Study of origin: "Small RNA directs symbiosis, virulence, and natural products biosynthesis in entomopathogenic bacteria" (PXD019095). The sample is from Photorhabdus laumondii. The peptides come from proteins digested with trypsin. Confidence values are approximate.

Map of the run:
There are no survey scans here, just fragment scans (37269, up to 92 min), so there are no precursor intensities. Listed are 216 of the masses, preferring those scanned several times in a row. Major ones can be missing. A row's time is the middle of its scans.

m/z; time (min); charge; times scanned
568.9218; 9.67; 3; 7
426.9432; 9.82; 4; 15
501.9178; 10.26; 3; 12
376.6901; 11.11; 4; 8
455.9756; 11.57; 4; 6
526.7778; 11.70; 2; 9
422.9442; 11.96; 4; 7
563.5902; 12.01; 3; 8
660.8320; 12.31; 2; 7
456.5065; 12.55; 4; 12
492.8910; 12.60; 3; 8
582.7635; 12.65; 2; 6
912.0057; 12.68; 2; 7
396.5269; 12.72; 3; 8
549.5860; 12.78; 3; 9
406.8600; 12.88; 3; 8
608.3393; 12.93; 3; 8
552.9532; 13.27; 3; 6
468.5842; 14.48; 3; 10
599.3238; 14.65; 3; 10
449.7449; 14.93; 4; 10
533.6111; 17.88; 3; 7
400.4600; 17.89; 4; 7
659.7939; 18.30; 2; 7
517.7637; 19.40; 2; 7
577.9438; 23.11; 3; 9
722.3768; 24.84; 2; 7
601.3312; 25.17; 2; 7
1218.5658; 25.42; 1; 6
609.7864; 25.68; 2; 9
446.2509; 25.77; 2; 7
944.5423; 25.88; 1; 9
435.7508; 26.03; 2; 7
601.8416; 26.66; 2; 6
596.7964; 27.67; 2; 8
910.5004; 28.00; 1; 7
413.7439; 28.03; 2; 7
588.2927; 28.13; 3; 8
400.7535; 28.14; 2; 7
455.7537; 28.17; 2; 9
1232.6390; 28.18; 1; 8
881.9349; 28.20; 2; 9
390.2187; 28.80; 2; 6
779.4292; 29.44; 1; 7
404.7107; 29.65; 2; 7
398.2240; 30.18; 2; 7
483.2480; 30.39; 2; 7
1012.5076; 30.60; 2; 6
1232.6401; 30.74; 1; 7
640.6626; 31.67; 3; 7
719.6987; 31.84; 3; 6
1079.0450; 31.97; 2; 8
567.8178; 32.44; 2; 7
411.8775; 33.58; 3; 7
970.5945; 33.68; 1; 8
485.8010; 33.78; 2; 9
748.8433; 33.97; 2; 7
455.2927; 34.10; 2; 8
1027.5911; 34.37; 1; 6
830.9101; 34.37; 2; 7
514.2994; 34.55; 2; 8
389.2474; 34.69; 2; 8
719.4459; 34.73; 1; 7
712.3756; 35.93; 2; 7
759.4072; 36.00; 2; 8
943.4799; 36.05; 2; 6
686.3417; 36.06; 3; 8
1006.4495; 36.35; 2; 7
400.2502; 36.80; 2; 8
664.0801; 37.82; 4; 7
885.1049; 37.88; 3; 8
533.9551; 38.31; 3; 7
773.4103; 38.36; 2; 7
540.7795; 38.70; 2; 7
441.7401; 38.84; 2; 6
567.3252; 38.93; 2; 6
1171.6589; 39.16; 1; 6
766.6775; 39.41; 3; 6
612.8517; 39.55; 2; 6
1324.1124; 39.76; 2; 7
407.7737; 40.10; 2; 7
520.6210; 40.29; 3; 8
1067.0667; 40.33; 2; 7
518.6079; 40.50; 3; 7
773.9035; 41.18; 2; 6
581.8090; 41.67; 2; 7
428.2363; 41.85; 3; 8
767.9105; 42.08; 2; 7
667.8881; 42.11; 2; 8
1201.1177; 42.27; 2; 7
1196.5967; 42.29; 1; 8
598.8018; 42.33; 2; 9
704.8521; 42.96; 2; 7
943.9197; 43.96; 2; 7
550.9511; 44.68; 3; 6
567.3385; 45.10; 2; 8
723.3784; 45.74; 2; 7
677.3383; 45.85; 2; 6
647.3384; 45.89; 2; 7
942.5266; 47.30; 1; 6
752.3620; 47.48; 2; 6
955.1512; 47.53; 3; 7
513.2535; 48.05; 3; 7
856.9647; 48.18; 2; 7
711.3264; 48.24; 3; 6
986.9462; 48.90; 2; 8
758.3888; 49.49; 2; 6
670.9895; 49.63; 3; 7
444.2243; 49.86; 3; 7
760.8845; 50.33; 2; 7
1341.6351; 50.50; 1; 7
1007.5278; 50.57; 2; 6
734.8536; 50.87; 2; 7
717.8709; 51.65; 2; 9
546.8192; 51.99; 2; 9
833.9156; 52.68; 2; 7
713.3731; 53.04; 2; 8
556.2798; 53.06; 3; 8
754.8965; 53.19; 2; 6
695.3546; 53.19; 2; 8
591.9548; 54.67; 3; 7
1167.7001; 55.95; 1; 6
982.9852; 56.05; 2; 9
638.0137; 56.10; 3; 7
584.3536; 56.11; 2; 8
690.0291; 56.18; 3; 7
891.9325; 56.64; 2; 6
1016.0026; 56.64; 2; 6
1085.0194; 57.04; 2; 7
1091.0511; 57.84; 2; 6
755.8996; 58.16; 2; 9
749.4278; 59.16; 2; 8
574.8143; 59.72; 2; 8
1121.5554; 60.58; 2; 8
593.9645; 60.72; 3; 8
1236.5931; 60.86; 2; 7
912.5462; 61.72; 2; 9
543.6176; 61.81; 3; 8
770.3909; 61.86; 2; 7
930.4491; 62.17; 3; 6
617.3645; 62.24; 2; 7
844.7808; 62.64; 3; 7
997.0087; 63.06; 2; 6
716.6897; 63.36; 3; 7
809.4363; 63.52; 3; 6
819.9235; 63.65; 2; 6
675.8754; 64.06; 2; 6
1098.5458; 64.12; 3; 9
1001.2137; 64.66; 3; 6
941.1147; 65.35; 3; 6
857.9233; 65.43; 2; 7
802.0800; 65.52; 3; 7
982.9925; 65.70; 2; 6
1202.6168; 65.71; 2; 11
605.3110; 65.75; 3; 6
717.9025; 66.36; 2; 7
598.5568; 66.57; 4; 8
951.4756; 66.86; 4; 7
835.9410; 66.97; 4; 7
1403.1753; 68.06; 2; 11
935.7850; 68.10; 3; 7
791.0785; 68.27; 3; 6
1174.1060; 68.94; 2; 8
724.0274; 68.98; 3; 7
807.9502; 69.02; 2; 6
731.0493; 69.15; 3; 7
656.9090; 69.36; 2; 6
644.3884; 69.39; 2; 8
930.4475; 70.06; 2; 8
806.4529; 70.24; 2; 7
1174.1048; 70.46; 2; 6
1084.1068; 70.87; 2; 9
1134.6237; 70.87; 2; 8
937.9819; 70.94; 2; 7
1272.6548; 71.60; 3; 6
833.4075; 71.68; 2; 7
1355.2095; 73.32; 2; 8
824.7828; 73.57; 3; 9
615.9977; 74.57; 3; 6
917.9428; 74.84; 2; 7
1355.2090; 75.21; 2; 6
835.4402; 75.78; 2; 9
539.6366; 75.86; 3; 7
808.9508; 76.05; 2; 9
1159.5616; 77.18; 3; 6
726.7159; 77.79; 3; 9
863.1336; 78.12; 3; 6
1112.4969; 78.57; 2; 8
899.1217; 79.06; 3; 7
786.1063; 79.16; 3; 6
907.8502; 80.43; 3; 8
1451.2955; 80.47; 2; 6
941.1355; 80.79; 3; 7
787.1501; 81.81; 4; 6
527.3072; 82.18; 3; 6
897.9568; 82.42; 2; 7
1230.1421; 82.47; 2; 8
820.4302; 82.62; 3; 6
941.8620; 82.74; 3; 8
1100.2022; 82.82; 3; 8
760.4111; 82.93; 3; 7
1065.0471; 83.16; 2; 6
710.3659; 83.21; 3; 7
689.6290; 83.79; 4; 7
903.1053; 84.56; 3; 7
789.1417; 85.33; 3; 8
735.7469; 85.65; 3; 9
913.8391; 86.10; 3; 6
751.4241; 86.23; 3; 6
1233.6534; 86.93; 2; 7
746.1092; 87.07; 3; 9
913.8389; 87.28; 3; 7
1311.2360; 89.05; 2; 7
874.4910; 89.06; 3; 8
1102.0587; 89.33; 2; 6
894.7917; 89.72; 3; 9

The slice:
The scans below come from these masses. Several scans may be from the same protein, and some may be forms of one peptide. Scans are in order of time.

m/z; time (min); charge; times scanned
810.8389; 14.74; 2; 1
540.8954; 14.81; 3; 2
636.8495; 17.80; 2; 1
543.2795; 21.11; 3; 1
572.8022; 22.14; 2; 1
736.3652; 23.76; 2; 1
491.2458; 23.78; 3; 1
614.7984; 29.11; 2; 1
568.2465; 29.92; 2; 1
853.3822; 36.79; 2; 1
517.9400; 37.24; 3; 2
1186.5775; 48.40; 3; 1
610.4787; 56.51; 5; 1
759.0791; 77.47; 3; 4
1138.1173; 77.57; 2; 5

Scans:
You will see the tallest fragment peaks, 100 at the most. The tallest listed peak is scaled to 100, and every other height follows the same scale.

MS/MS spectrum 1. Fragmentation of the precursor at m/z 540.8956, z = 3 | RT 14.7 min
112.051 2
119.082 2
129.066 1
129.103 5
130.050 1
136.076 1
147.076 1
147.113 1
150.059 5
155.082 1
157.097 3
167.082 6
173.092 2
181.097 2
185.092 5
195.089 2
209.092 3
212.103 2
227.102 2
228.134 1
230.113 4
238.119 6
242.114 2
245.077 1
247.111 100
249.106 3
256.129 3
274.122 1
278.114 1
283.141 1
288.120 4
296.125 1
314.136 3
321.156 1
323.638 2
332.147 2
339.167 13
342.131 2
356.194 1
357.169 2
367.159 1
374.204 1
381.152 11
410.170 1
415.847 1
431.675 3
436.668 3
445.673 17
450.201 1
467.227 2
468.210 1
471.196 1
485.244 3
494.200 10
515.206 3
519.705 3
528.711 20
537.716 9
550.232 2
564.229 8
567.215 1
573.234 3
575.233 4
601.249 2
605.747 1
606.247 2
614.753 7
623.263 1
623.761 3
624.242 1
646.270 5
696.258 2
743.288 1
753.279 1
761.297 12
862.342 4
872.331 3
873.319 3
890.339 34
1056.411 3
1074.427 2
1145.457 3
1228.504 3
Potential peptides: {"HGHNEADEPSATQPM": "secure"}
From: 2-oxoglutarate dehydrogenase E1 component (sucA, A0A6L9JM94)
Ions assigned: 150.059: y1, 247.111: y2, 195.089: b2, 332.147: b3, 575.233: b5, 288.120: b5 2+, 646.270: b6, 323.638: b6 2+, 761.297: b7, 381.152: b7 2+, 890.339: b8, 445.673: b8 2+, 494.200: b9 2+, 1074.427: b10, 537.716: b10 2+, 1145.457: b11, 573.234: b11 2+, 623.761: b12 2+, 314.136: b3-H2O, 743.288: b7-H2O, 872.331: b8-H2O, 873.319: b8-NH3, 436.668: b8-H2O 2+, 1056.411: b10-H2O, 528.711: b10-H2O 2+, 564.229: b11-H2O 2+, 1228.504: b12-H2O, 614.753: b12-H2O 2+, 862.342: a8, 155.082: AT-H2O internal, 157.097: PS-CO internal, 167.082: PS-H2O internal, 173.092: AT internal, 185.092: PS internal, 209.092: EP-H2O internal, 212.103: TQ-H2O internal, 227.102: EP internal, 230.113: TQ internal, 238.119: PSA-H2O internal, 245.077: DE internal, 256.129: PSA internal, 342.131: DEP internal, 485.244: PSATQ internal

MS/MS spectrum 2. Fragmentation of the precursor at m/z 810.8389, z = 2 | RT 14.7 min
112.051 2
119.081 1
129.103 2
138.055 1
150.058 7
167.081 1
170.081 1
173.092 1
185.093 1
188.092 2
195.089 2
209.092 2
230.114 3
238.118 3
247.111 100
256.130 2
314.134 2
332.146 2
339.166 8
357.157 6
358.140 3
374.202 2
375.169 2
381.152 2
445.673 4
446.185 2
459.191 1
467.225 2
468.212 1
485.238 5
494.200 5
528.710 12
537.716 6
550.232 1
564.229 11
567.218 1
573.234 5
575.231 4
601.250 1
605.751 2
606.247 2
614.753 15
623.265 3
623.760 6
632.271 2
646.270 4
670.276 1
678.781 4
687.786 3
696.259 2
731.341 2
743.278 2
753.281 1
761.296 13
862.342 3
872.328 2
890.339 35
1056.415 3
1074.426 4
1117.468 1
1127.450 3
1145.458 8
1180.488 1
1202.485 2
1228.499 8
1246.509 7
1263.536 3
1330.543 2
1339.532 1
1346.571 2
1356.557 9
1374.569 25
Same neutral mass as scan 1, in a different charge state and at about the same time. Shared peaks include scan 1's b9 2+, b10, b10 2+, b11, b11 2+, b12 2+, y1 and y2.
Potential peptides: {"HGHNEADEPSATQPM": "secure"}
From: 2-oxoglutarate dehydrogenase E1 component (sucA, A0A6L9JM94)
Ions assigned: 150.058: y1, 247.111: y2, 375.169: y3, 731.341: y7, 195.089: b2, 332.146: b3, 446.185: b4, 575.231: b5, 646.270: b6, 761.296: b7, 381.152: b7 2+, 890.339: b8, 445.673: b8 2+, 494.200: b9 2+, 1074.426: b10, 537.716: b10 2+, 1145.458: b11, 573.234: b11 2+, 1246.509: b12, 623.760: b12 2+, 1374.569: b13, 687.786: b13 2+, 357.157: y3-H2O, 358.140: y3-NH3, 459.191: y4-NH3, 314.134: b3-H2O, 872.328: b8-H2O, 1056.415: b10-H2O, 528.710: b10-H2O 2+, 1127.450: b11-H2O, 564.229: b11-H2O 2+, 1228.499: b12-H2O, 614.753: b12-H2O 2+, 1356.557: b13-H2O, 678.781: b13-H2O 2+, 862.342: a8, 1117.468: a11, 1346.571: a13, 167.081: PS-H2O internal, 173.092: AT internal, 185.093: PS internal, 230.114: TQ internal, 238.118: PSA-H2O internal, 256.130: PSA internal, 485.238: PSATQ internal

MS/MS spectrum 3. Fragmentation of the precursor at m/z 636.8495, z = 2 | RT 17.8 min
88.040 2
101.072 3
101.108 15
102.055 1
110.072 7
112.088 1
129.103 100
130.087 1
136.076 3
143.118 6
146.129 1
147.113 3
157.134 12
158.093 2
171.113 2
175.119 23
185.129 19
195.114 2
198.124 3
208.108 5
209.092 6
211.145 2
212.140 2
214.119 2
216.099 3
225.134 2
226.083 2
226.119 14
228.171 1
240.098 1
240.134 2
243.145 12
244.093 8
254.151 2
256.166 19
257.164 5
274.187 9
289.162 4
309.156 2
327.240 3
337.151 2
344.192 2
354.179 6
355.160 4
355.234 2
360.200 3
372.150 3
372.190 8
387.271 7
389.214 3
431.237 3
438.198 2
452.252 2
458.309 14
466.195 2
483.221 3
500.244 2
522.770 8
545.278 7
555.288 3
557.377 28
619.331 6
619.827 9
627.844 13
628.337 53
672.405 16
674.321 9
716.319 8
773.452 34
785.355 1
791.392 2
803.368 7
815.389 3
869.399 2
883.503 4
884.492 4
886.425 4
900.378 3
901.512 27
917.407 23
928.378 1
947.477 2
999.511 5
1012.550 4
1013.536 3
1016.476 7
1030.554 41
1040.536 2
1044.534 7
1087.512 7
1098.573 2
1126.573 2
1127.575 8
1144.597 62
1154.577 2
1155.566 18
Potential peptides: {"KNEQTDVAIVR": "secure"}
From: 2-oxoglutarate dehydrogenase E1 component (sucA, A0A6L9JM94)
Ions assigned: 175.119: y1, 274.187: y2, 387.271: y3, 458.309: y4, 557.377: y5, 672.405: y6, 773.452: y7, 901.512: y8, 1030.554: y9, 1144.597: y10, 243.145: b2, 372.190: b3, 500.244: b4, 716.319: b6, 815.389: b7, 886.425: b8, 999.511: b9, 1098.573: b10, 158.093: y1-NH3, 257.164: y2-NH3, 883.503: y8-H2O, 884.492: y8-NH3, 1012.550: y9-H2O, 1013.536: y9-NH3, 1127.575: y10-NH3, 225.134: b2-H2O, 226.119: b2-NH3, 354.179: b3-H2O, 355.160: b3-NH3, 483.221: b4-NH3, 869.399: b8-NH3, 101.108: a1, 344.192: a3, 627.844: precursor-H2O 2+, 628.337: precursor-NH3 2+, 143.118: VA-CO internal, 157.134: AI-CO internal, 171.113: VA internal, 185.129: AI internal, 216.099: NE-CO internal, 226.083: NE-H2O internal, 244.093: NE internal, 372.150: NEQ internal, 88.040: imm D, 101.072: imm Q, 102.055: imm E, 112.088: imm R-NH3

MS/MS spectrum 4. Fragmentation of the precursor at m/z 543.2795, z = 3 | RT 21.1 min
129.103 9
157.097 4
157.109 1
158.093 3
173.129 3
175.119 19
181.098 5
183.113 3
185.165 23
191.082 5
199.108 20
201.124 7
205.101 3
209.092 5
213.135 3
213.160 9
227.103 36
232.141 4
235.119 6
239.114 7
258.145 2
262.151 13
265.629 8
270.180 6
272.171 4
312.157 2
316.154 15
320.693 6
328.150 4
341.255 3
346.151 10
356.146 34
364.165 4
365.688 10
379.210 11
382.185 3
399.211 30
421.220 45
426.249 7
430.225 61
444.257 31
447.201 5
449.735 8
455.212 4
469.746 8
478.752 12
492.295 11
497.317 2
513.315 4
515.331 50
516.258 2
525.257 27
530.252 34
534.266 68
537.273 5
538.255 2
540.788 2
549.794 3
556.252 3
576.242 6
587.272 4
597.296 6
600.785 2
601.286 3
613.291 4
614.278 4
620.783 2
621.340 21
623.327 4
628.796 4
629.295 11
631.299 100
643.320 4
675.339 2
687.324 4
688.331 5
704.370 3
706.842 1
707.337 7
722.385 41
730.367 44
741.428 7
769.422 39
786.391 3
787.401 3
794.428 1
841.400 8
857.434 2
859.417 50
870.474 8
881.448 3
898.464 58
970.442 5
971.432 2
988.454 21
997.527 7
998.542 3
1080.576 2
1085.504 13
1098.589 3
Potential peptides: {"RISSVPEEVTMHSR": "secure"}
From: 2-oxoglutarate dehydrogenase E1 component (sucA, A0A6L9JM94)
Ions assigned: 175.119: y1, 262.151: y2, 399.211: y3, 530.252: y4, 265.629: y4 2+, 631.299: y5, 316.154: y5 2+, 730.367: y6, 365.688: y6 2+, 859.417: y7, 988.454: y8, 1085.504: y9, 444.257: b4, 320.693: b6 2+, 769.422: b7, 898.464: b8, 449.735: b8 2+, 997.527: b9, 1098.589: b10, 549.794: b10 2+, 157.109: y1-H2O, 158.093: y1-NH3, 382.185: y3-NH3, 613.291: y5-H2O, 614.278: y5-NH3, 841.400: y7-H2O, 970.442: y8-H2O, 971.432: y8-NH3, 426.249: b4-H2O, 1080.576: b10-H2O, 540.788: b10-H2O 2+, 741.428: a7, 870.474: a8, 537.273: precursor-H2O 3+, 173.129: IS-CO internal, 183.113: IS-H2O internal, 199.108: PE-CO internal, 201.124: IS internal, 209.092: PE-H2O internal, 227.103: PE internal, 356.146: PEE internal, 455.212: VPEE internal, 998.542: b9 13C

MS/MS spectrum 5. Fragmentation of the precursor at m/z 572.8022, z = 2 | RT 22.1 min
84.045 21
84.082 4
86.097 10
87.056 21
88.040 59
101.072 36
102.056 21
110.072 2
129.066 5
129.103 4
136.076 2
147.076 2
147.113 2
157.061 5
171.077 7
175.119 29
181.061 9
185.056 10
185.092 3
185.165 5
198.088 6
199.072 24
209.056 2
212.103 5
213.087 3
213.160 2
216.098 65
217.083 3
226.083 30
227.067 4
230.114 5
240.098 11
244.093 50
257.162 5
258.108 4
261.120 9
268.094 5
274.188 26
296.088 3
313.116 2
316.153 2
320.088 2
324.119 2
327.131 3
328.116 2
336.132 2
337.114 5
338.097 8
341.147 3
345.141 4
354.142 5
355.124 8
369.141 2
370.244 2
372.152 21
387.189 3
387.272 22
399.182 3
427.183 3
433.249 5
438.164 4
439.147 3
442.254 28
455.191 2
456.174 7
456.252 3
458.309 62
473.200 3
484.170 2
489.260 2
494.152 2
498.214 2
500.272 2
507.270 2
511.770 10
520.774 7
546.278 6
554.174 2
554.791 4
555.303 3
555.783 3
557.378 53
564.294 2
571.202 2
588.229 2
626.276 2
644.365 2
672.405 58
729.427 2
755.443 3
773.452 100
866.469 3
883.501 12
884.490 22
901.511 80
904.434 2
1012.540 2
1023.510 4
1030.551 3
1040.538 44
Relative to scan 3, this peptide measures about 128.09 Da lighter. The peaks in common include that scan's y2, y3, y4, y5, y6, y7, y8 and y9. Moved by the same mass: that scan's b3 to 244.093 (b2 here), b4 to 372.152 (b3 here), b6 to 588.229 (b5 here).
Potential peptides: {"NEQTDVAIVR": "secure"}
From: 2-oxoglutarate dehydrogenase E1 component (sucA, A0A6L9JM94)
Ions assigned: 175.119: y1, 274.188: y2, 387.272: y3, 458.309: y4, 557.378: y5, 672.405: y6, 773.452: y7, 901.511: y8, 1030.551: y9, 244.093: b2, 372.152: b3, 473.200: b4, 588.229: b5, 257.162: y2-NH3, 370.244: y3-NH3, 755.443: y7-H2O, 883.501: y8-H2O, 884.490: y8-NH3, 442.254: y8-H2O 2+, 1012.540: y9-H2O, 507.270: y9-NH3 2+, 226.083: b2-H2O, 227.067: b2-NH3, 354.142: b3-H2O, 355.124: b3-NH3, 455.191: b4-H2O, 456.174: b4-NH3, 571.202: b5-NH3, 87.056: a1, 216.098: a2, 564.294: precursor-NH3 2+, 185.165: IV-CO internal, 199.072: TD-H2O internal, 212.103: QT-H2O internal, 213.160: IV internal, 217.083: TD internal, 230.114: QT internal, 240.098: EQ-H2O internal, 258.108: EQ internal, 316.153: TDV internal, 327.131: QTD-H2O internal, 345.141: QTD internal, 387.189: TDVA internal, 84.045: imm E-H2O, 86.097: imm L/I, 88.040: imm D, 101.072: imm Q, 102.056: imm E

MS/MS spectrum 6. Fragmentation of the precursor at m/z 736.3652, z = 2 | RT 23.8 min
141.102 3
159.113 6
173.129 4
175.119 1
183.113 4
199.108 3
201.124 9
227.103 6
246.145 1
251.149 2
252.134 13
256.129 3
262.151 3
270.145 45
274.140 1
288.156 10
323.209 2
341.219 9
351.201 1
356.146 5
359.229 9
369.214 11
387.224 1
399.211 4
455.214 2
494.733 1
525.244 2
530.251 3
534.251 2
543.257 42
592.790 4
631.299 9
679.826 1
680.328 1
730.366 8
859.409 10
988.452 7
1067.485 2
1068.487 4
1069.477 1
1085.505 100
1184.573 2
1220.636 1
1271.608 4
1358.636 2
Against scan 4, this peptide measures about 156.10 Da lighter. Recurring here: scan 4's y2, y3, y4, y5, y6, y7, y8 and y9. Shifted by that mass: that scan's b4 to 288.156 (b3 here).
Potential peptides: {"ISSVPEEVTMHSR": "secure"}
From: 2-oxoglutarate dehydrogenase E1 component (sucA, A0A6L9JM94)
Ions assigned: 175.119: y1, 262.151: y2, 399.211: y3, 530.251: y4, 631.299: y5, 730.366: y6, 859.409: y7, 988.452: y8, 494.733: y8 2+, 1085.505: y9, 543.257: y9 2+, 1184.573: y10, 592.790: y10 2+, 1271.608: y11, 1358.636: y12, 679.826: y12 2+, 201.124: b2, 288.156: b3, 387.224: b4, 1067.485: y9-H2O, 1068.487: y9-NH3, 534.251: y9-H2O 2+, 183.113: b2-H2O, 270.145: b3-H2O, 369.214: b4-H2O, 173.129: a2, 359.229: a4, 199.108: PE-CO internal, 227.103: PE internal, 256.129: SSV-H2O internal, 274.140: SSV internal, 356.146: PEE internal, 455.214: VPEE internal, 680.328: y12 2+ 13C, 1069.477: y9-NH3 13C

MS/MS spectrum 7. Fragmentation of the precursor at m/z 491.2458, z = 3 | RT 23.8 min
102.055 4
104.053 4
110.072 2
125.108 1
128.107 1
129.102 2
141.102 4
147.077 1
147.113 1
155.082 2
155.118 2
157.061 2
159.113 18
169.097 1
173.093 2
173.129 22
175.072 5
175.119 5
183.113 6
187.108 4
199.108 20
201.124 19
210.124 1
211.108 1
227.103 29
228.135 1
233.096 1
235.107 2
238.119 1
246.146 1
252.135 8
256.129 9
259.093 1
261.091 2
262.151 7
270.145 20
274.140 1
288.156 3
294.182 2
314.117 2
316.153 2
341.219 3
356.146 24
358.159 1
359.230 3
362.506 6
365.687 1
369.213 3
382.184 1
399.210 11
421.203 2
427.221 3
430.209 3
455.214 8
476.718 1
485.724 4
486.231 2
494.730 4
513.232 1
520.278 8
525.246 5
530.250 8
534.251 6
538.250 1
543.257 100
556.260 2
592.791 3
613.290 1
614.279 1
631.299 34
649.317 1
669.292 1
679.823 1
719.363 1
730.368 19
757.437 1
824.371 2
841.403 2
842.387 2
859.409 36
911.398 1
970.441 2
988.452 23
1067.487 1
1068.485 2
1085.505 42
Same neutral mass as scan 6, in a different charge state and at about the same time. The peaks in common include that scan's y6, y7, y8, y8 2+, y9, y9 2+, y10 2+ and y12 2+.
Potential peptides: {"ISSVPEEVTMHSR": "secure"}
From: 2-oxoglutarate dehydrogenase E1 component (sucA, A0A6L9JM94)
Ions assigned: 175.119: y1, 262.151: y2, 399.210: y3, 530.250: y4, 631.299: y5, 316.153: y5 2+, 730.368: y6, 365.687: y6 2+, 859.409: y7, 430.209: y7 2+, 988.452: y8, 494.730: y8 2+, 1085.505: y9, 543.257: y9 2+, 592.791: y10 2+, 679.823: y12 2+, 201.124: b2, 288.156: b3, 382.184: y3-NH3, 613.290: y5-H2O, 842.387: y7-NH3, 421.203: y7-H2O 2+, 970.441: y8-H2O, 485.724: y8-H2O 2+, 1067.487: y9-H2O, 1068.485: y9-NH3, 534.251: y9-H2O 2+, 183.113: b2-H2O, 270.145: b3-H2O, 369.213: b4-H2O, 173.129: a2, 147.077: SS-CO internal, 157.061: SS-H2O internal, 159.113: SV-CO internal, 169.097: SV-H2O internal, 175.072: SS internal, 187.108: SV internal, 199.108: PE-CO internal, 227.103: PE internal, 233.096: TM internal, 256.129: SSV-H2O internal, 259.093: EE internal, 274.140: SSV internal, 356.146: PEE internal, 358.159: EEV internal, 455.214: VPEE internal, 556.260: PEEVT internal, 102.055: imm E, 104.053: imm M, 110.072: imm H, 486.231: y8-H2O 2+ 13C

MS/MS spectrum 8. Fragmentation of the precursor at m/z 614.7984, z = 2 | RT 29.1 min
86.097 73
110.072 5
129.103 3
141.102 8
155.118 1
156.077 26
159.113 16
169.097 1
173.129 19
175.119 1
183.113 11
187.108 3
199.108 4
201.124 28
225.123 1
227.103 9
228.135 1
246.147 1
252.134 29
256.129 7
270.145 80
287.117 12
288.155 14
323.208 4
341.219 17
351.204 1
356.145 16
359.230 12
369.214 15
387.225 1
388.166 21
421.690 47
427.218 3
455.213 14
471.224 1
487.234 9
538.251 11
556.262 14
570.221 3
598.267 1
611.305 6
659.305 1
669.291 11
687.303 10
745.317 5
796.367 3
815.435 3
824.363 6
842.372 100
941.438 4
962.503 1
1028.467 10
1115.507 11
Relative to scan 7, the neutral mass is about 243.13 Da lighter. Shared peaks include scan 7's b2 and b3. Shifted by that mass: that scan's y3 to 156.077 (y1 here), y4 to 287.117 (y2 here), y5 to 388.166 (y3 here), y6 to 487.234 (y4 here), y8 to 745.317 (y6 here).
Potential peptides: {"ISSVPEEVTMH": "secure"}
From: 2-oxoglutarate dehydrogenase E1 component (sucA, A0A6L9JM94)
Ions assigned: 156.077: y1, 287.117: y2, 388.166: y3, 487.234: y4, 745.317: y6, 842.372: y7, 421.690: y7 2+, 941.438: y8, 471.224: y8 2+, 1028.467: y9, 1115.507: y10, 201.124: b2, 288.155: b3, 387.225: b4, 598.267: y5-H2O, 824.363: y7-H2O, 183.113: b2-H2O, 270.145: b3-H2O, 369.214: b4-H2O, 173.129: a2, 359.230: a4, 159.113: SV-CO internal, 169.097: SV-H2O internal, 187.108: SV internal, 199.108: PE-CO internal, 227.103: PE internal, 356.145: PEE internal, 455.213: VPEE internal, 556.262: PEEVT internal, 687.303: PEEVTM internal, 86.097: imm L/I, 110.072: imm H

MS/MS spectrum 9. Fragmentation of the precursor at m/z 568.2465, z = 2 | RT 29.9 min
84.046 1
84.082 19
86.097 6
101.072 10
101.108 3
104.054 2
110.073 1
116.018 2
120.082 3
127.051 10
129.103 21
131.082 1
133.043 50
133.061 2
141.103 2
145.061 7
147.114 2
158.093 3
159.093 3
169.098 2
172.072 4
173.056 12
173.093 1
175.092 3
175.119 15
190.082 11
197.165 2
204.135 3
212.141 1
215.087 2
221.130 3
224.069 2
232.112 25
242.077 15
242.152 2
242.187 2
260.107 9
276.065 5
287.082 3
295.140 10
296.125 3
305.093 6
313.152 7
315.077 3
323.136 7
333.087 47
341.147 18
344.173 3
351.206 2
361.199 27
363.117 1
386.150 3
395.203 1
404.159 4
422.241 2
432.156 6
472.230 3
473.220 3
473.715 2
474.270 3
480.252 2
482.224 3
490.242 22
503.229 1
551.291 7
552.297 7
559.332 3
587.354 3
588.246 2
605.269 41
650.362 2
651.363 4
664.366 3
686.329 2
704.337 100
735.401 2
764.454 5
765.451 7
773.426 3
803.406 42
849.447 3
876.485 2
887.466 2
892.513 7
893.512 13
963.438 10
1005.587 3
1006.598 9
Potential peptides: {"GDC[Carbamidomethyl]VVDEWR": "secure"}
From: 2-oxoglutarate dehydrogenase E1 component (sucA, A0A6L9JM94)
Ions assigned: 175.119: y1, 361.199: y2, 490.242: y3, 605.269: y4, 704.337: y5, 803.406: y6, 963.438: y7, 482.224: y7 2+, 173.056: b2, 333.087: b3, 432.156: b4, 158.093: y1-NH3, 344.173: y2-NH3, 472.230: y3-H2O, 473.220: y3-NH3, 588.246: y4-NH3, 686.329: y5-H2O, 315.077: b3-H2O, 145.061: a2, 305.093: a3, 404.159: a4, 232.112: C[Carbamidomethyl]V-CO internal, 260.107: C[Carbamidomethyl]V internal, 276.065: DC[Carbamidomethyl] internal, 84.046: imm E-H2O, 133.043: imm C(cam), 159.093: imm W
Another precursor seems to contribute: ASQNALEAFGK (2+, m/z 568.29): 147.114: y1, 204.135: y2, 351.206: y3, 422.241: y4, 551.291: y5, 664.366: y6, 735.401: y7, 849.447: y8

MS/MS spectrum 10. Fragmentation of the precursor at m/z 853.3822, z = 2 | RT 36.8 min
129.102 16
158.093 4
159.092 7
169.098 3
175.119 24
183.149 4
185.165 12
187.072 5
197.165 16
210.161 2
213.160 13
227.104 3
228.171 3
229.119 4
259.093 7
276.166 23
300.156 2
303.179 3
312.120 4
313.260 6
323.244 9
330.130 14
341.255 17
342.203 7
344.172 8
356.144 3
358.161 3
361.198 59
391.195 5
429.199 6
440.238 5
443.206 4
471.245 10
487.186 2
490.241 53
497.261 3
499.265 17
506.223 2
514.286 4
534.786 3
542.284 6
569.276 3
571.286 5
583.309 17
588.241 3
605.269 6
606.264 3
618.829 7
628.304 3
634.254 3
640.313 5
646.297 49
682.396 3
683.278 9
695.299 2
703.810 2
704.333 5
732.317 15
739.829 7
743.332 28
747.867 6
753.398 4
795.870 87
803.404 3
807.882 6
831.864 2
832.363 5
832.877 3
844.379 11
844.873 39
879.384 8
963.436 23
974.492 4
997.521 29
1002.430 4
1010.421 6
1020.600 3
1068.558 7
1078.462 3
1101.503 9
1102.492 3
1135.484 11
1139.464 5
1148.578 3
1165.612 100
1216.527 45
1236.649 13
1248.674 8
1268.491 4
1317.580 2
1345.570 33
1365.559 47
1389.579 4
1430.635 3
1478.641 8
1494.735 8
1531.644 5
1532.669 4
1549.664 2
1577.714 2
Against scan 9, the neutral mass is about 570.27 Da heavier. Shared peaks include scan 9's y1, y2, y3, y4, y5, y6 and y7. Moved by the same mass: that scan's b2 to 743.332 (b7 here), b4 to 1002.430 (b9 here).
Potential peptides: {"DALDRGDC[Carbamidomethyl]VVDEWR": "secure"}
From: 2-oxoglutarate dehydrogenase E1 component (sucA, A0A6L9JM94)
Ions assigned: 175.119: y1, 361.198: y2, 490.241: y3, 605.269: y4, 704.333: y5, 803.404: y6, 963.436: y7, 1078.462: y8, 1135.484: y9, 646.297: y10 2+, 703.810: y11 2+, 795.870: y13 2+, 187.072: b2, 300.156: b3, 571.286: b5, 628.304: b6, 743.332: b7, 1002.430: b9, 1101.503: b10, 1216.527: b11, 1345.570: b12, 1531.644: b13, 158.093: y1-NH3, 344.172: y2-NH3, 588.241: y4-NH3, 1389.579: y11-NH3, 695.299: y11-NH3 2+, 1317.580: a12, 844.379: precursor-H2O 2+, 844.873: precursor-NH3 2+, 229.119: LD internal, 159.092: imm W, 606.264: y4 13C, 1102.492: b10 13C, 1532.669: b13 13C

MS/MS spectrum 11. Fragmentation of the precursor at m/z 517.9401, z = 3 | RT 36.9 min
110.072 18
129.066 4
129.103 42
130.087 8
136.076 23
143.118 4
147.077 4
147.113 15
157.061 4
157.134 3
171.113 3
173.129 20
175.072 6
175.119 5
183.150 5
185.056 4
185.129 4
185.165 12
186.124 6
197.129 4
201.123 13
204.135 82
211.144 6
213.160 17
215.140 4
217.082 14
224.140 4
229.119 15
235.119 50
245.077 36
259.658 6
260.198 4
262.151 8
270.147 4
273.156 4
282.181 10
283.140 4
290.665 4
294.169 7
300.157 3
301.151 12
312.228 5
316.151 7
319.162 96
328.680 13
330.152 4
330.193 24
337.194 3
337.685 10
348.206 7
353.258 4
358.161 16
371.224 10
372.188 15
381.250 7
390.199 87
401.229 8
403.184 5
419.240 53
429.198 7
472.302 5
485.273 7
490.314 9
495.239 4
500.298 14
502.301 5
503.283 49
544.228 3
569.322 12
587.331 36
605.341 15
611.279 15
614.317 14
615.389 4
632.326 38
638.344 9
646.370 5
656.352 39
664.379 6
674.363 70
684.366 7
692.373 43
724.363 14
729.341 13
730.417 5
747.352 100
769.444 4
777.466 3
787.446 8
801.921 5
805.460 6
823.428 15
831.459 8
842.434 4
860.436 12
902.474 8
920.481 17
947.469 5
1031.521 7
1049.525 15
Potential peptides: {"HPLAVSSLDELAN[Deamidated]GK": "secure"}
From: 2-oxoglutarate dehydrogenase E1 component (sucA, A0A6L9JM94)
Ions assigned: 147.113: y1, 204.135: y2, 319.162: y3, 390.199: y4, 503.283: y5, 632.326: y6, 747.352: y7, 860.436: y8, 947.469: y9, 235.119: b2, 348.206: b3, 419.240: b4, 259.658: b5 2+, 605.341: b6, 692.373: b7, 805.460: b8, 920.481: b9, 1049.525: b10, 129.103: y1-H2O, 130.087: y1-NH3, 186.124: y2-H2O, 301.151: y3-H2O, 372.188: y4-H2O, 614.317: y6-H2O, 729.341: y7-H2O, 842.434: y8-H2O, 330.193: b3-H2O, 401.229: b4-H2O, 500.298: b5-H2O, 587.331: b6-H2O, 294.169: b6-H2O 2+, 674.363: b7-H2O, 337.685: b7-H2O 2+, 787.446: b8-H2O, 902.474: b9-H2O, 1031.521: b10-H2O, 664.379: a7, 777.466: a8, 143.118: AV-CO internal, 147.077: SS-CO internal, 157.061: SS-H2O internal, 157.134: LA-CO internal, 171.113: AV internal, 173.129: SL-CO internal, 175.072: SS internal, 183.150: PL-CO internal, 185.129: LA internal, 201.123: SL internal, 211.144: PL internal, 217.082: DE-CO internal, 229.119: LD internal, 245.077: DE internal, 282.181: PLA internal, 300.157: LAN[Deamidated] internal, 316.151: SLD internal, 358.161: LDE internal, 371.224: LAVS internal, 381.250: PLAV internal, 403.184: SSLD internal, 429.198: DELA internal, 110.072: imm H

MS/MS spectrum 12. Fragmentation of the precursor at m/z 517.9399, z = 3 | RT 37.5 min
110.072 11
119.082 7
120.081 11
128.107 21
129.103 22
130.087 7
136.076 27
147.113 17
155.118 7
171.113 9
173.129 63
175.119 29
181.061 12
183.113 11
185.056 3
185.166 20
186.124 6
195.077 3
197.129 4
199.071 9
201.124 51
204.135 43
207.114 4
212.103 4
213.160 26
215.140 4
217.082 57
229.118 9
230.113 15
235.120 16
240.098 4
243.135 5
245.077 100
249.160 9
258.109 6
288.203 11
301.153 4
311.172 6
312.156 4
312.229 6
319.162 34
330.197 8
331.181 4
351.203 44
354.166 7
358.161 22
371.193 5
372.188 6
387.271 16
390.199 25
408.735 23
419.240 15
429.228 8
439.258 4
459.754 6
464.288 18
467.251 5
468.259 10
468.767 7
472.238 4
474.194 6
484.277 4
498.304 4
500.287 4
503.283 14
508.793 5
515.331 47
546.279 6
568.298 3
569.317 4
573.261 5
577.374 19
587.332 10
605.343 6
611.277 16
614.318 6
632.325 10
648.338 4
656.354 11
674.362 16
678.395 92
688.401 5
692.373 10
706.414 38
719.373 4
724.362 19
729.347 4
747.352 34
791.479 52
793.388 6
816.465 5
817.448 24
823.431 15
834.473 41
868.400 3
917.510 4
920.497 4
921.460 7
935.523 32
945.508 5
Same precursor as scan 11. Recurring here: that scan's b7, y1, y2, y3, y4, y5, y6 and y7.
Potential peptides: {"HPLAVSSLDELAN[Deamidated]GK": "secure"}
From: 2-oxoglutarate dehydrogenase E1 component (sucA, A0A6L9JM94)
Ions assigned: 147.113: y1, 204.135: y2, 319.162: y3, 390.199: y4, 503.283: y5, 632.325: y6, 747.352: y7, 235.120: b2, 419.240: b4, 605.343: b6, 692.373: b7, 129.103: y1-H2O, 130.087: y1-NH3, 186.124: y2-H2O, 301.153: y3-H2O, 372.188: y4-H2O, 614.318: y6-H2O, 729.347: y7-H2O, 330.197: b3-H2O, 587.332: b6-H2O, 674.362: b7-H2O, 358.161: LDE internal, 110.072: imm H

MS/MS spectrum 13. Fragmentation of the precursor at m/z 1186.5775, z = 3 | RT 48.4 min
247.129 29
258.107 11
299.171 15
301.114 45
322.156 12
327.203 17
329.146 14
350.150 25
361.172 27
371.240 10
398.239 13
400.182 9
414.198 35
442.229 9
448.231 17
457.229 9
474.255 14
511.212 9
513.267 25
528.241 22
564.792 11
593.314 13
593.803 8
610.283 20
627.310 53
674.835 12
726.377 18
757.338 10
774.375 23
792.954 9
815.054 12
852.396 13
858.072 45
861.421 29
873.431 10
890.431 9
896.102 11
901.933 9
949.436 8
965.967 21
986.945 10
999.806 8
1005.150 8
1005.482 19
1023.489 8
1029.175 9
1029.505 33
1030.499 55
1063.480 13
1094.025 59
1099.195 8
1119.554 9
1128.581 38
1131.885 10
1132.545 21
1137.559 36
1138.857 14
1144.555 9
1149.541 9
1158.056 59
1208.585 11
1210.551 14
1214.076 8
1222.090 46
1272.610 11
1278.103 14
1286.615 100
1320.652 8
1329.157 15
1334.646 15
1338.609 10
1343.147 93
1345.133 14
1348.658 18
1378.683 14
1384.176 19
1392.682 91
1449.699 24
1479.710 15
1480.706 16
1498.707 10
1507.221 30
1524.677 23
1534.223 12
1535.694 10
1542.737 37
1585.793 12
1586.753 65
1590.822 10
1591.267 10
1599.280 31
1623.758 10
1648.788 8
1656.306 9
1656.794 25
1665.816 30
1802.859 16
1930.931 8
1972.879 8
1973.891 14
Potential peptides: {"YAGRPASASPAVGYMSVHQQQQQELVNDALNVE": "secure"}
From: 2-oxoglutarate dehydrogenase E1 component (sucA, A0A6L9JM94)
Ions assigned: 247.129: y2, 361.172: y3, 474.255: y4, 873.431: y8, 448.231: b4, 861.421: b9, 1029.505: b11, 1128.581: b12, 564.792: b12 2+, 1348.658: b14, 674.835: b14 2+, 1479.710: b15, 1665.816: b17, 1802.859: b18, 901.933: b18 2+, 1930.931: b19, 965.967: b19 2+, 1094.025: b21 2+, 1158.056: b22 2+, 1222.090: b23 2+, 1286.615: b24 2+, 1343.147: b25 2+, 1392.682: b26 2+, 1449.699: b27 2+, 1507.221: b28 2+, 1542.737: b29 2+, 1599.280: b30 2+, 1656.306: b31 2+, 457.229: y4-NH3, 1648.788: b17-NH3, 1149.541: b22-NH3 2+, 1278.103: b24-NH3 2+, 1334.646: b25-NH3 2+, 1384.176: b26-NH3 2+, 1498.707: b28-NH3 2+, 1534.223: b29-NH3 2+, 258.107: QE internal, 299.171: ALN internal, 301.114: NDA internal, 327.203: LVN internal, 329.146: VND internal, 398.239: ALNV internal, 400.182: VNDA internal, 414.198: NDAL internal, 442.229: LVND internal, 1480.706: b15 13C, 1656.794: b31 2+ 13C

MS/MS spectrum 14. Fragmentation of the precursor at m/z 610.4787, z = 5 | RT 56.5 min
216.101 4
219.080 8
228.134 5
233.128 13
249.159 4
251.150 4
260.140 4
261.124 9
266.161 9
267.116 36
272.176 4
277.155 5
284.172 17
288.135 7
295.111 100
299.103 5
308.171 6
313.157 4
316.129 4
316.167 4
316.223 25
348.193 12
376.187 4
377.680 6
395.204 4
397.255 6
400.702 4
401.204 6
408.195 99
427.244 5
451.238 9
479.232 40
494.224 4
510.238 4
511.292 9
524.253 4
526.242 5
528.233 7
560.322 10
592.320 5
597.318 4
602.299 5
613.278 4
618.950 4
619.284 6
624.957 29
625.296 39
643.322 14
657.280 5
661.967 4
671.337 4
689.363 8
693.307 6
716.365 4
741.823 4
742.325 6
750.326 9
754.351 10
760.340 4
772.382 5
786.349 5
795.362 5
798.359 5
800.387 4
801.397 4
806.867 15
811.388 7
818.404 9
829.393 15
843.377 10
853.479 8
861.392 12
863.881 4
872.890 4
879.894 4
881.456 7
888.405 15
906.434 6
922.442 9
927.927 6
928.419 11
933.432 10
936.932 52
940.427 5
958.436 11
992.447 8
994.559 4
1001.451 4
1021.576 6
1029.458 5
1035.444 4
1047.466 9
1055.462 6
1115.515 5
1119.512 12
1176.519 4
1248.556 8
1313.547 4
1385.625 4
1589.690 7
Potential peptides: {"SMGLHSFTWEPYLNHEWDEEYLHK": "secure"}
From: 2-oxoglutarate dehydrogenase E1 component (sucA, A0A6L9JM94)
Ions assigned: 284.172: y2, 397.255: y3, 560.322: y4, 689.363: y5, 818.404: y6, 933.432: y7, 1119.512: y8, 1248.556: y9, 1385.625: y10, 693.307: y10 2+, 750.326: y11 2+, 806.867: y12 2+, 888.405: y13 2+, 936.932: y14 2+, 624.957: y14 3+, 1001.451: y15 2+, 219.080: b2, 526.242: b5, 613.278: b6, 760.340: b7, 861.392: b8, 1047.466: b9, 1176.519: b10, 266.161: y2-H2O, 800.387: y6-H2O, 400.702: y6-H2O 2+, 741.823: y11-NH3 2+, 798.359: y12-NH3 2+, 879.894: y13-NH3 2+, 927.927: y14-H2O 2+, 928.419: y14-NH3 2+, 992.447: y15-H2O 2+, 742.325: b7-H2O, 843.377: b8-H2O, 1029.458: b9-H2O, 308.171: GLH internal, 395.204: GLHS internal, 754.351: PYLNHE internal, 625.296: y14 3+ 13C

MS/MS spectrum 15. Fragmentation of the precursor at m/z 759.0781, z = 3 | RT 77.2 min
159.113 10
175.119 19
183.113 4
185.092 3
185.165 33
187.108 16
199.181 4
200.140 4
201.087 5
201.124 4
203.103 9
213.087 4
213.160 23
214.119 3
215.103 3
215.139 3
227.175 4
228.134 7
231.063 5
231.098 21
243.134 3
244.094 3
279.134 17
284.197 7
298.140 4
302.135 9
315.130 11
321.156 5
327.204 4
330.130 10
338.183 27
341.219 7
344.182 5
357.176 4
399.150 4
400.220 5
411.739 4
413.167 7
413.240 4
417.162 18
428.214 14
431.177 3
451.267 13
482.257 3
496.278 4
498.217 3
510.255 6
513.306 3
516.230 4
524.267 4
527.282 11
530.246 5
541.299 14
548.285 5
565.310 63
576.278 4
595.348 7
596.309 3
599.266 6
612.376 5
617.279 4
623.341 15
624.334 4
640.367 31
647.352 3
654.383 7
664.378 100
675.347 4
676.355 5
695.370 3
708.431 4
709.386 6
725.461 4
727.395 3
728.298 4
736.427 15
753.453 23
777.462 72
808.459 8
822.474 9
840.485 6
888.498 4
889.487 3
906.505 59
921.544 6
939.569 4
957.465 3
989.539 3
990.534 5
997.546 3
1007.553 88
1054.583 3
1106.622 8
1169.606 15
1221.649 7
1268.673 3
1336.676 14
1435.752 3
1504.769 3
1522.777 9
Potential peptides: {"LVAENLISVDDVTEIVNLYR": "secure"}
From: 2-oxoglutarate dehydrogenase E1 component (sucA, A0A6L9JM94)
Ions assigned: 175.119: y1, 338.183: y2, 451.267: y3, 565.310: y4, 664.378: y5, 777.462: y6, 906.505: y7, 1007.553: y8, 1106.622: y9, 1221.649: y10, 1336.676: y11, 1435.752: y12, 1522.777: y13, 213.160: b2, 284.197: b3, 413.240: b4, 527.282: b5, 640.367: b6, 753.453: b7, 840.485: b8, 1054.583: b10, 1169.606: b11, 1268.673: b12, 321.156: y2-NH3, 548.285: y4-NH3, 647.352: y5-NH3, 888.498: y7-H2O, 889.487: y7-NH3, 989.539: y8-H2O, 990.534: y8-NH3, 1504.769: y13-H2O, 510.255: b5-NH3, 623.341: b6-NH3, 736.427: b7-NH3, 822.474: b8-H2O, 921.544: b9-H2O, 185.165: a2, 612.376: a6, 725.461: a7, 159.113: SV-CO internal, 183.113: IS-H2O internal, 187.108: SV internal, 199.181: LI-CO internal, 200.140: NL-CO internal, 201.087: AE internal, 201.124: IS internal, 203.103: TE-CO internal, 213.087: TE-H2O internal, 214.119: VN internal, 215.103: VD internal, 215.139: EI-CO internal, 227.175: LI internal, 228.134: NL internal, 231.063: DD internal, 231.098: TE internal, 243.134: EI internal, 244.094: EN internal, 302.135: SVD internal, 315.130: AEN internal, 327.204: IVN internal, 330.130: VDD internal, 341.219: NLI internal, 344.182: TEI internal, 357.176: ENL internal, 417.162: SVDD internal, 428.214: AENL internal, 431.177: DDVT internal, 624.334: b6-NH3 13C

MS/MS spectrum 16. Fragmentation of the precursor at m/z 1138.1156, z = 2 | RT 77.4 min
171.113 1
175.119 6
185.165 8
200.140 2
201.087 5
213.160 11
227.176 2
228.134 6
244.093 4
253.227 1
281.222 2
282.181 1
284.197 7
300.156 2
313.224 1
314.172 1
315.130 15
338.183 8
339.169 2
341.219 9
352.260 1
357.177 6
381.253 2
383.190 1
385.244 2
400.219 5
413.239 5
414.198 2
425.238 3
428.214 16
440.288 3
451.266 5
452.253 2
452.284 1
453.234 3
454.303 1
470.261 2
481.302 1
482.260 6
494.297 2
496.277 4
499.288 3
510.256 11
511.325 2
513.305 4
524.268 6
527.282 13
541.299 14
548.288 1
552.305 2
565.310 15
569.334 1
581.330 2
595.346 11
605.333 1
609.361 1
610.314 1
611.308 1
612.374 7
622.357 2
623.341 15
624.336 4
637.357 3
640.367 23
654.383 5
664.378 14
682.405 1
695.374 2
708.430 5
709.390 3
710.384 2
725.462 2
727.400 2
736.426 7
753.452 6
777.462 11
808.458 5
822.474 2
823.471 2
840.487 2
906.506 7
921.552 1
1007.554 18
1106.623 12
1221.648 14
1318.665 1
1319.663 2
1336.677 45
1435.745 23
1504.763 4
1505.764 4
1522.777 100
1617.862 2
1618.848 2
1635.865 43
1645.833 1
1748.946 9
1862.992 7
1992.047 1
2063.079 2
Same neutral mass as scan 15, in a different charge state and at about the same time. The peaks in common include that scan's y6, y7, y8, y9, y10, y11, y12 and y13.
Potential peptides: {"LVAENLISVDDVTEIVNLYR": "secure"}
From: 2-oxoglutarate dehydrogenase E1 component (sucA, A0A6L9JM94)
Ions assigned: 175.119: y1, 338.183: y2, 451.266: y3, 565.310: y4, 664.378: y5, 777.462: y6, 906.506: y7, 1007.554: y8, 1106.623: y9, 1221.648: y10, 1336.677: y11, 1435.745: y12, 1522.777: y13, 1635.865: y14, 1748.946: y15, 1862.992: y16, 1992.047: y17, 2063.079: y18, 213.160: b2, 284.197: b3, 413.239: b4, 527.282: b5, 640.367: b6, 753.452: b7, 840.487: b8, 548.288: y4-NH3, 1318.665: y11-H2O, 1504.763: y13-H2O, 1617.862: y14-H2O, 1618.848: y14-NH3, 510.256: b5-NH3, 622.357: b6-H2O, 623.341: b6-NH3, 736.426: b7-NH3, 822.474: b8-H2O, 185.165: a2, 385.244: a4, 499.288: a5, 612.374: a6, 725.462: a7, 171.113: VA internal, 200.140: NL-CO internal, 201.087: AE internal, 227.176: LI internal, 228.134: NL internal, 244.093: EN internal, 300.156: VAE internal, 315.130: AEN internal, 339.169: ENL-H2O internal, 341.219: NLI internal, 357.177: ENL internal, 414.198: VAEN internal, 428.214: AENL internal, 440.288: IVNL internal, 470.261: ENLI internal, 624.336: b6-NH3 13C, 1319.663: y11-H2O 13C, 1505.764: y13-H2O 13C

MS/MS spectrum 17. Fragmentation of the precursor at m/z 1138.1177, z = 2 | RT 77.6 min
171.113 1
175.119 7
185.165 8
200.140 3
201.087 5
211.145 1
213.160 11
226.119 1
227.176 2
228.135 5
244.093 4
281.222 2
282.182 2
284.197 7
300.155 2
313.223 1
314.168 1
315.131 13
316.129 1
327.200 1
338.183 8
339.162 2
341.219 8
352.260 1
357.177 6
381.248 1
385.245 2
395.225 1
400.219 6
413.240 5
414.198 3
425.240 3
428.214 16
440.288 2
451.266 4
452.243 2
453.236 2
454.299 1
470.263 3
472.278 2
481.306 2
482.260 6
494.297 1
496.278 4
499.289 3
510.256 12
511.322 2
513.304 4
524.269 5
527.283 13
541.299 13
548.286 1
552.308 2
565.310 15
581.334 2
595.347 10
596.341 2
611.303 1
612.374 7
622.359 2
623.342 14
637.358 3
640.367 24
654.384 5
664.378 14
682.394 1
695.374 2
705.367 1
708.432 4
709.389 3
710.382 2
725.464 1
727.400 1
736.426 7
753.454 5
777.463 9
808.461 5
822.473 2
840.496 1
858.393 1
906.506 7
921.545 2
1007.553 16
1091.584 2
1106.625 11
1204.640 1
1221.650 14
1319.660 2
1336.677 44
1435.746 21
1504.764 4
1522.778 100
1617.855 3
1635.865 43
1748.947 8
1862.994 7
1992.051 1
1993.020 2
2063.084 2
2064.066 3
Same precursor as scan 16 and at about the same time. Recurring here: that scan's y10, y11, y12, y13, y14, y15, y16 and y18.
Potential peptides: {"LVAENLISVDDVTEIVNLYR": "secure"}
From: 2-oxoglutarate dehydrogenase E1 component (sucA, A0A6L9JM94)
Ions assigned: 175.119: y1, 338.183: y2, 451.266: y3, 565.310: y4, 664.378: y5, 777.463: y6, 906.506: y7, 1007.553: y8, 1106.625: y9, 1221.650: y10, 1336.677: y11, 1435.746: y12, 1522.778: y13, 1635.865: y14, 1748.947: y15, 1862.994: y16, 2063.084: y18, 213.160: b2, 284.197: b3, 413.240: b4, 527.283: b5, 640.367: b6, 753.454: b7, 548.286: y4-NH3, 1319.660: y11-NH3, 1504.764: y13-H2O, 1617.855: y14-H2O, 395.225: b4-H2O, 510.256: b5-NH3, 622.359: b6-H2O, 623.342: b6-NH3, 736.426: b7-NH3, 822.473: b8-H2O, 921.545: b9-H2O, 185.165: a2, 385.245: a4, 499.289: a5, 612.374: a6, 725.464: a7, 171.113: VA internal, 200.140: NL-CO internal, 201.087: AE internal, 227.176: LI internal, 228.135: NL internal, 244.093: EN internal, 300.155: VAE internal, 315.131: AEN internal, 327.200: IVN internal, 339.162: ENL-H2O internal, 341.219: NLI internal, 357.177: ENL internal, 414.198: VAEN internal, 428.214: AENL internal, 440.288: IVNL internal, 470.263: ENLI internal, 316.129: AEN internal 13C, 2064.066: y18 13C

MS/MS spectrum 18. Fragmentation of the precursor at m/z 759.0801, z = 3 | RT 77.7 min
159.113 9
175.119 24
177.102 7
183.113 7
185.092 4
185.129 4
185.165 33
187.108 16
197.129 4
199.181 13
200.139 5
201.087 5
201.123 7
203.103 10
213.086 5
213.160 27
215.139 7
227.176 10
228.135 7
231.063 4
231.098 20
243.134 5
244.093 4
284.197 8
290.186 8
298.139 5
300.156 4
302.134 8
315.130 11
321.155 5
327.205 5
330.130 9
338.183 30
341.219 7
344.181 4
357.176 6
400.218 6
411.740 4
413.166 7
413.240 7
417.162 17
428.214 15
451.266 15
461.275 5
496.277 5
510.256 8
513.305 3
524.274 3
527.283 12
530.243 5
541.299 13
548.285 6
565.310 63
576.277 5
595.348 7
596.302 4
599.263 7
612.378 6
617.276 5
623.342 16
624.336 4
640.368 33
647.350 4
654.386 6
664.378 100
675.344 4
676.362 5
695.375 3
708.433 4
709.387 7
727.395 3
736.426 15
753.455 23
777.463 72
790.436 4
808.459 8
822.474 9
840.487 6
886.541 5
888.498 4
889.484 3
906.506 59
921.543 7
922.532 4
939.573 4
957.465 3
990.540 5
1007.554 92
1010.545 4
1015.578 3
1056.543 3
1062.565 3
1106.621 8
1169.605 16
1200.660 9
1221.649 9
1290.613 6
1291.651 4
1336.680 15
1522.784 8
Same neutral mass as scan 16, in a different charge state and at about the same time. The peaks in common include scan 16's y5, y6, y7, y8, y9, y10, y11 and y13.
Potential peptides: {"LVAENLISVDDVTEIVNLYR": "secure"}
From: 2-oxoglutarate dehydrogenase E1 component (sucA, A0A6L9JM94)
Ions assigned: 175.119: y1, 338.183: y2, 451.266: y3, 565.310: y4, 664.378: y5, 777.463: y6, 906.506: y7, 1007.554: y8, 1106.621: y9, 1221.649: y10, 1336.680: y11, 1522.784: y13, 213.160: b2, 284.197: b3, 413.240: b4, 527.283: b5, 640.368: b6, 753.455: b7, 840.487: b8, 1169.605: b11, 321.155: y2-NH3, 548.285: y4-NH3, 647.350: y5-NH3, 888.498: y7-H2O, 889.484: y7-NH3, 510.256: b5-NH3, 623.342: b6-NH3, 736.426: b7-NH3, 822.474: b8-H2O, 921.543: b9-H2O, 922.532: b9-NH3, 185.165: a2, 612.378: a6, 159.113: SV-CO internal, 183.113: IS-H2O internal, 187.108: SV internal, 199.181: LI-CO internal, 200.139: NL-CO internal, 201.087: AE internal, 201.123: IS internal, 203.103: TE-CO internal, 213.086: TE-H2O internal, 215.139: EI-CO internal, 227.176: LI internal, 228.135: NL internal, 231.063: DD internal, 231.098: TE internal, 243.134: EI internal, 244.093: EN internal, 300.156: VAE internal, 302.134: SVD internal, 315.130: AEN internal, 327.205: IVN internal, 330.130: VDD internal, 341.219: NLI internal, 344.181: TEI internal, 357.176: ENL internal, 417.162: SVDD internal, 428.214: AENL internal, 624.336: b6-NH3 13C

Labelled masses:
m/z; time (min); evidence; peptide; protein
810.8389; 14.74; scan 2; HGHNEADEPSATQPM; sucA
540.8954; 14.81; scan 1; HGHNEADEPSATQPM; sucA
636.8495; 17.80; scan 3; KNEQTDVAIVR; sucA
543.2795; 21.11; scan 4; RISSVPEEVTMHSR; sucA
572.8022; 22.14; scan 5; NEQTDVAIVR; sucA
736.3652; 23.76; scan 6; ISSVPEEVTMHSR; sucA
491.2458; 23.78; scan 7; ISSVPEEVTMHSR; sucA
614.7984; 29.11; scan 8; ISSVPEEVTMH; sucA
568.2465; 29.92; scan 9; GDC[Carbamidomethyl]VVDEWR; sucA
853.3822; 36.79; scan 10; DALDRGDC[Carbamidomethyl]VVDEWR; sucA
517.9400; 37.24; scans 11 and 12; HPLAVSSLDELAN[Deamidated]GK; sucA
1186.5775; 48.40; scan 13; YAGRPASASPAVGYMSVHQQQQQELVNDALNVE; sucA
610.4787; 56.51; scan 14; SMGLHSFTWEPYLNHEWDEEYLHK; sucA
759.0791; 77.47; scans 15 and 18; LVAENLISVDDVTEIVNLYR; sucA
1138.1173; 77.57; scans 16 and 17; LVAENLISVDDVTEIVNLYR; sucA

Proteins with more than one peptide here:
- Scans 1, 2, 3, 4, 5, 6, 7, 8, 9, 10, 11, 12, 13, 14, 15, 16, 17 and 18: 12 peptides of 2-oxoglutarate dehydrogenase E1 component (sucA, A0A6L9JM94). These scans cover residues 460-474, 493-550, 562-575, 786-800, 836-846 and 903-935 of its 935 residues.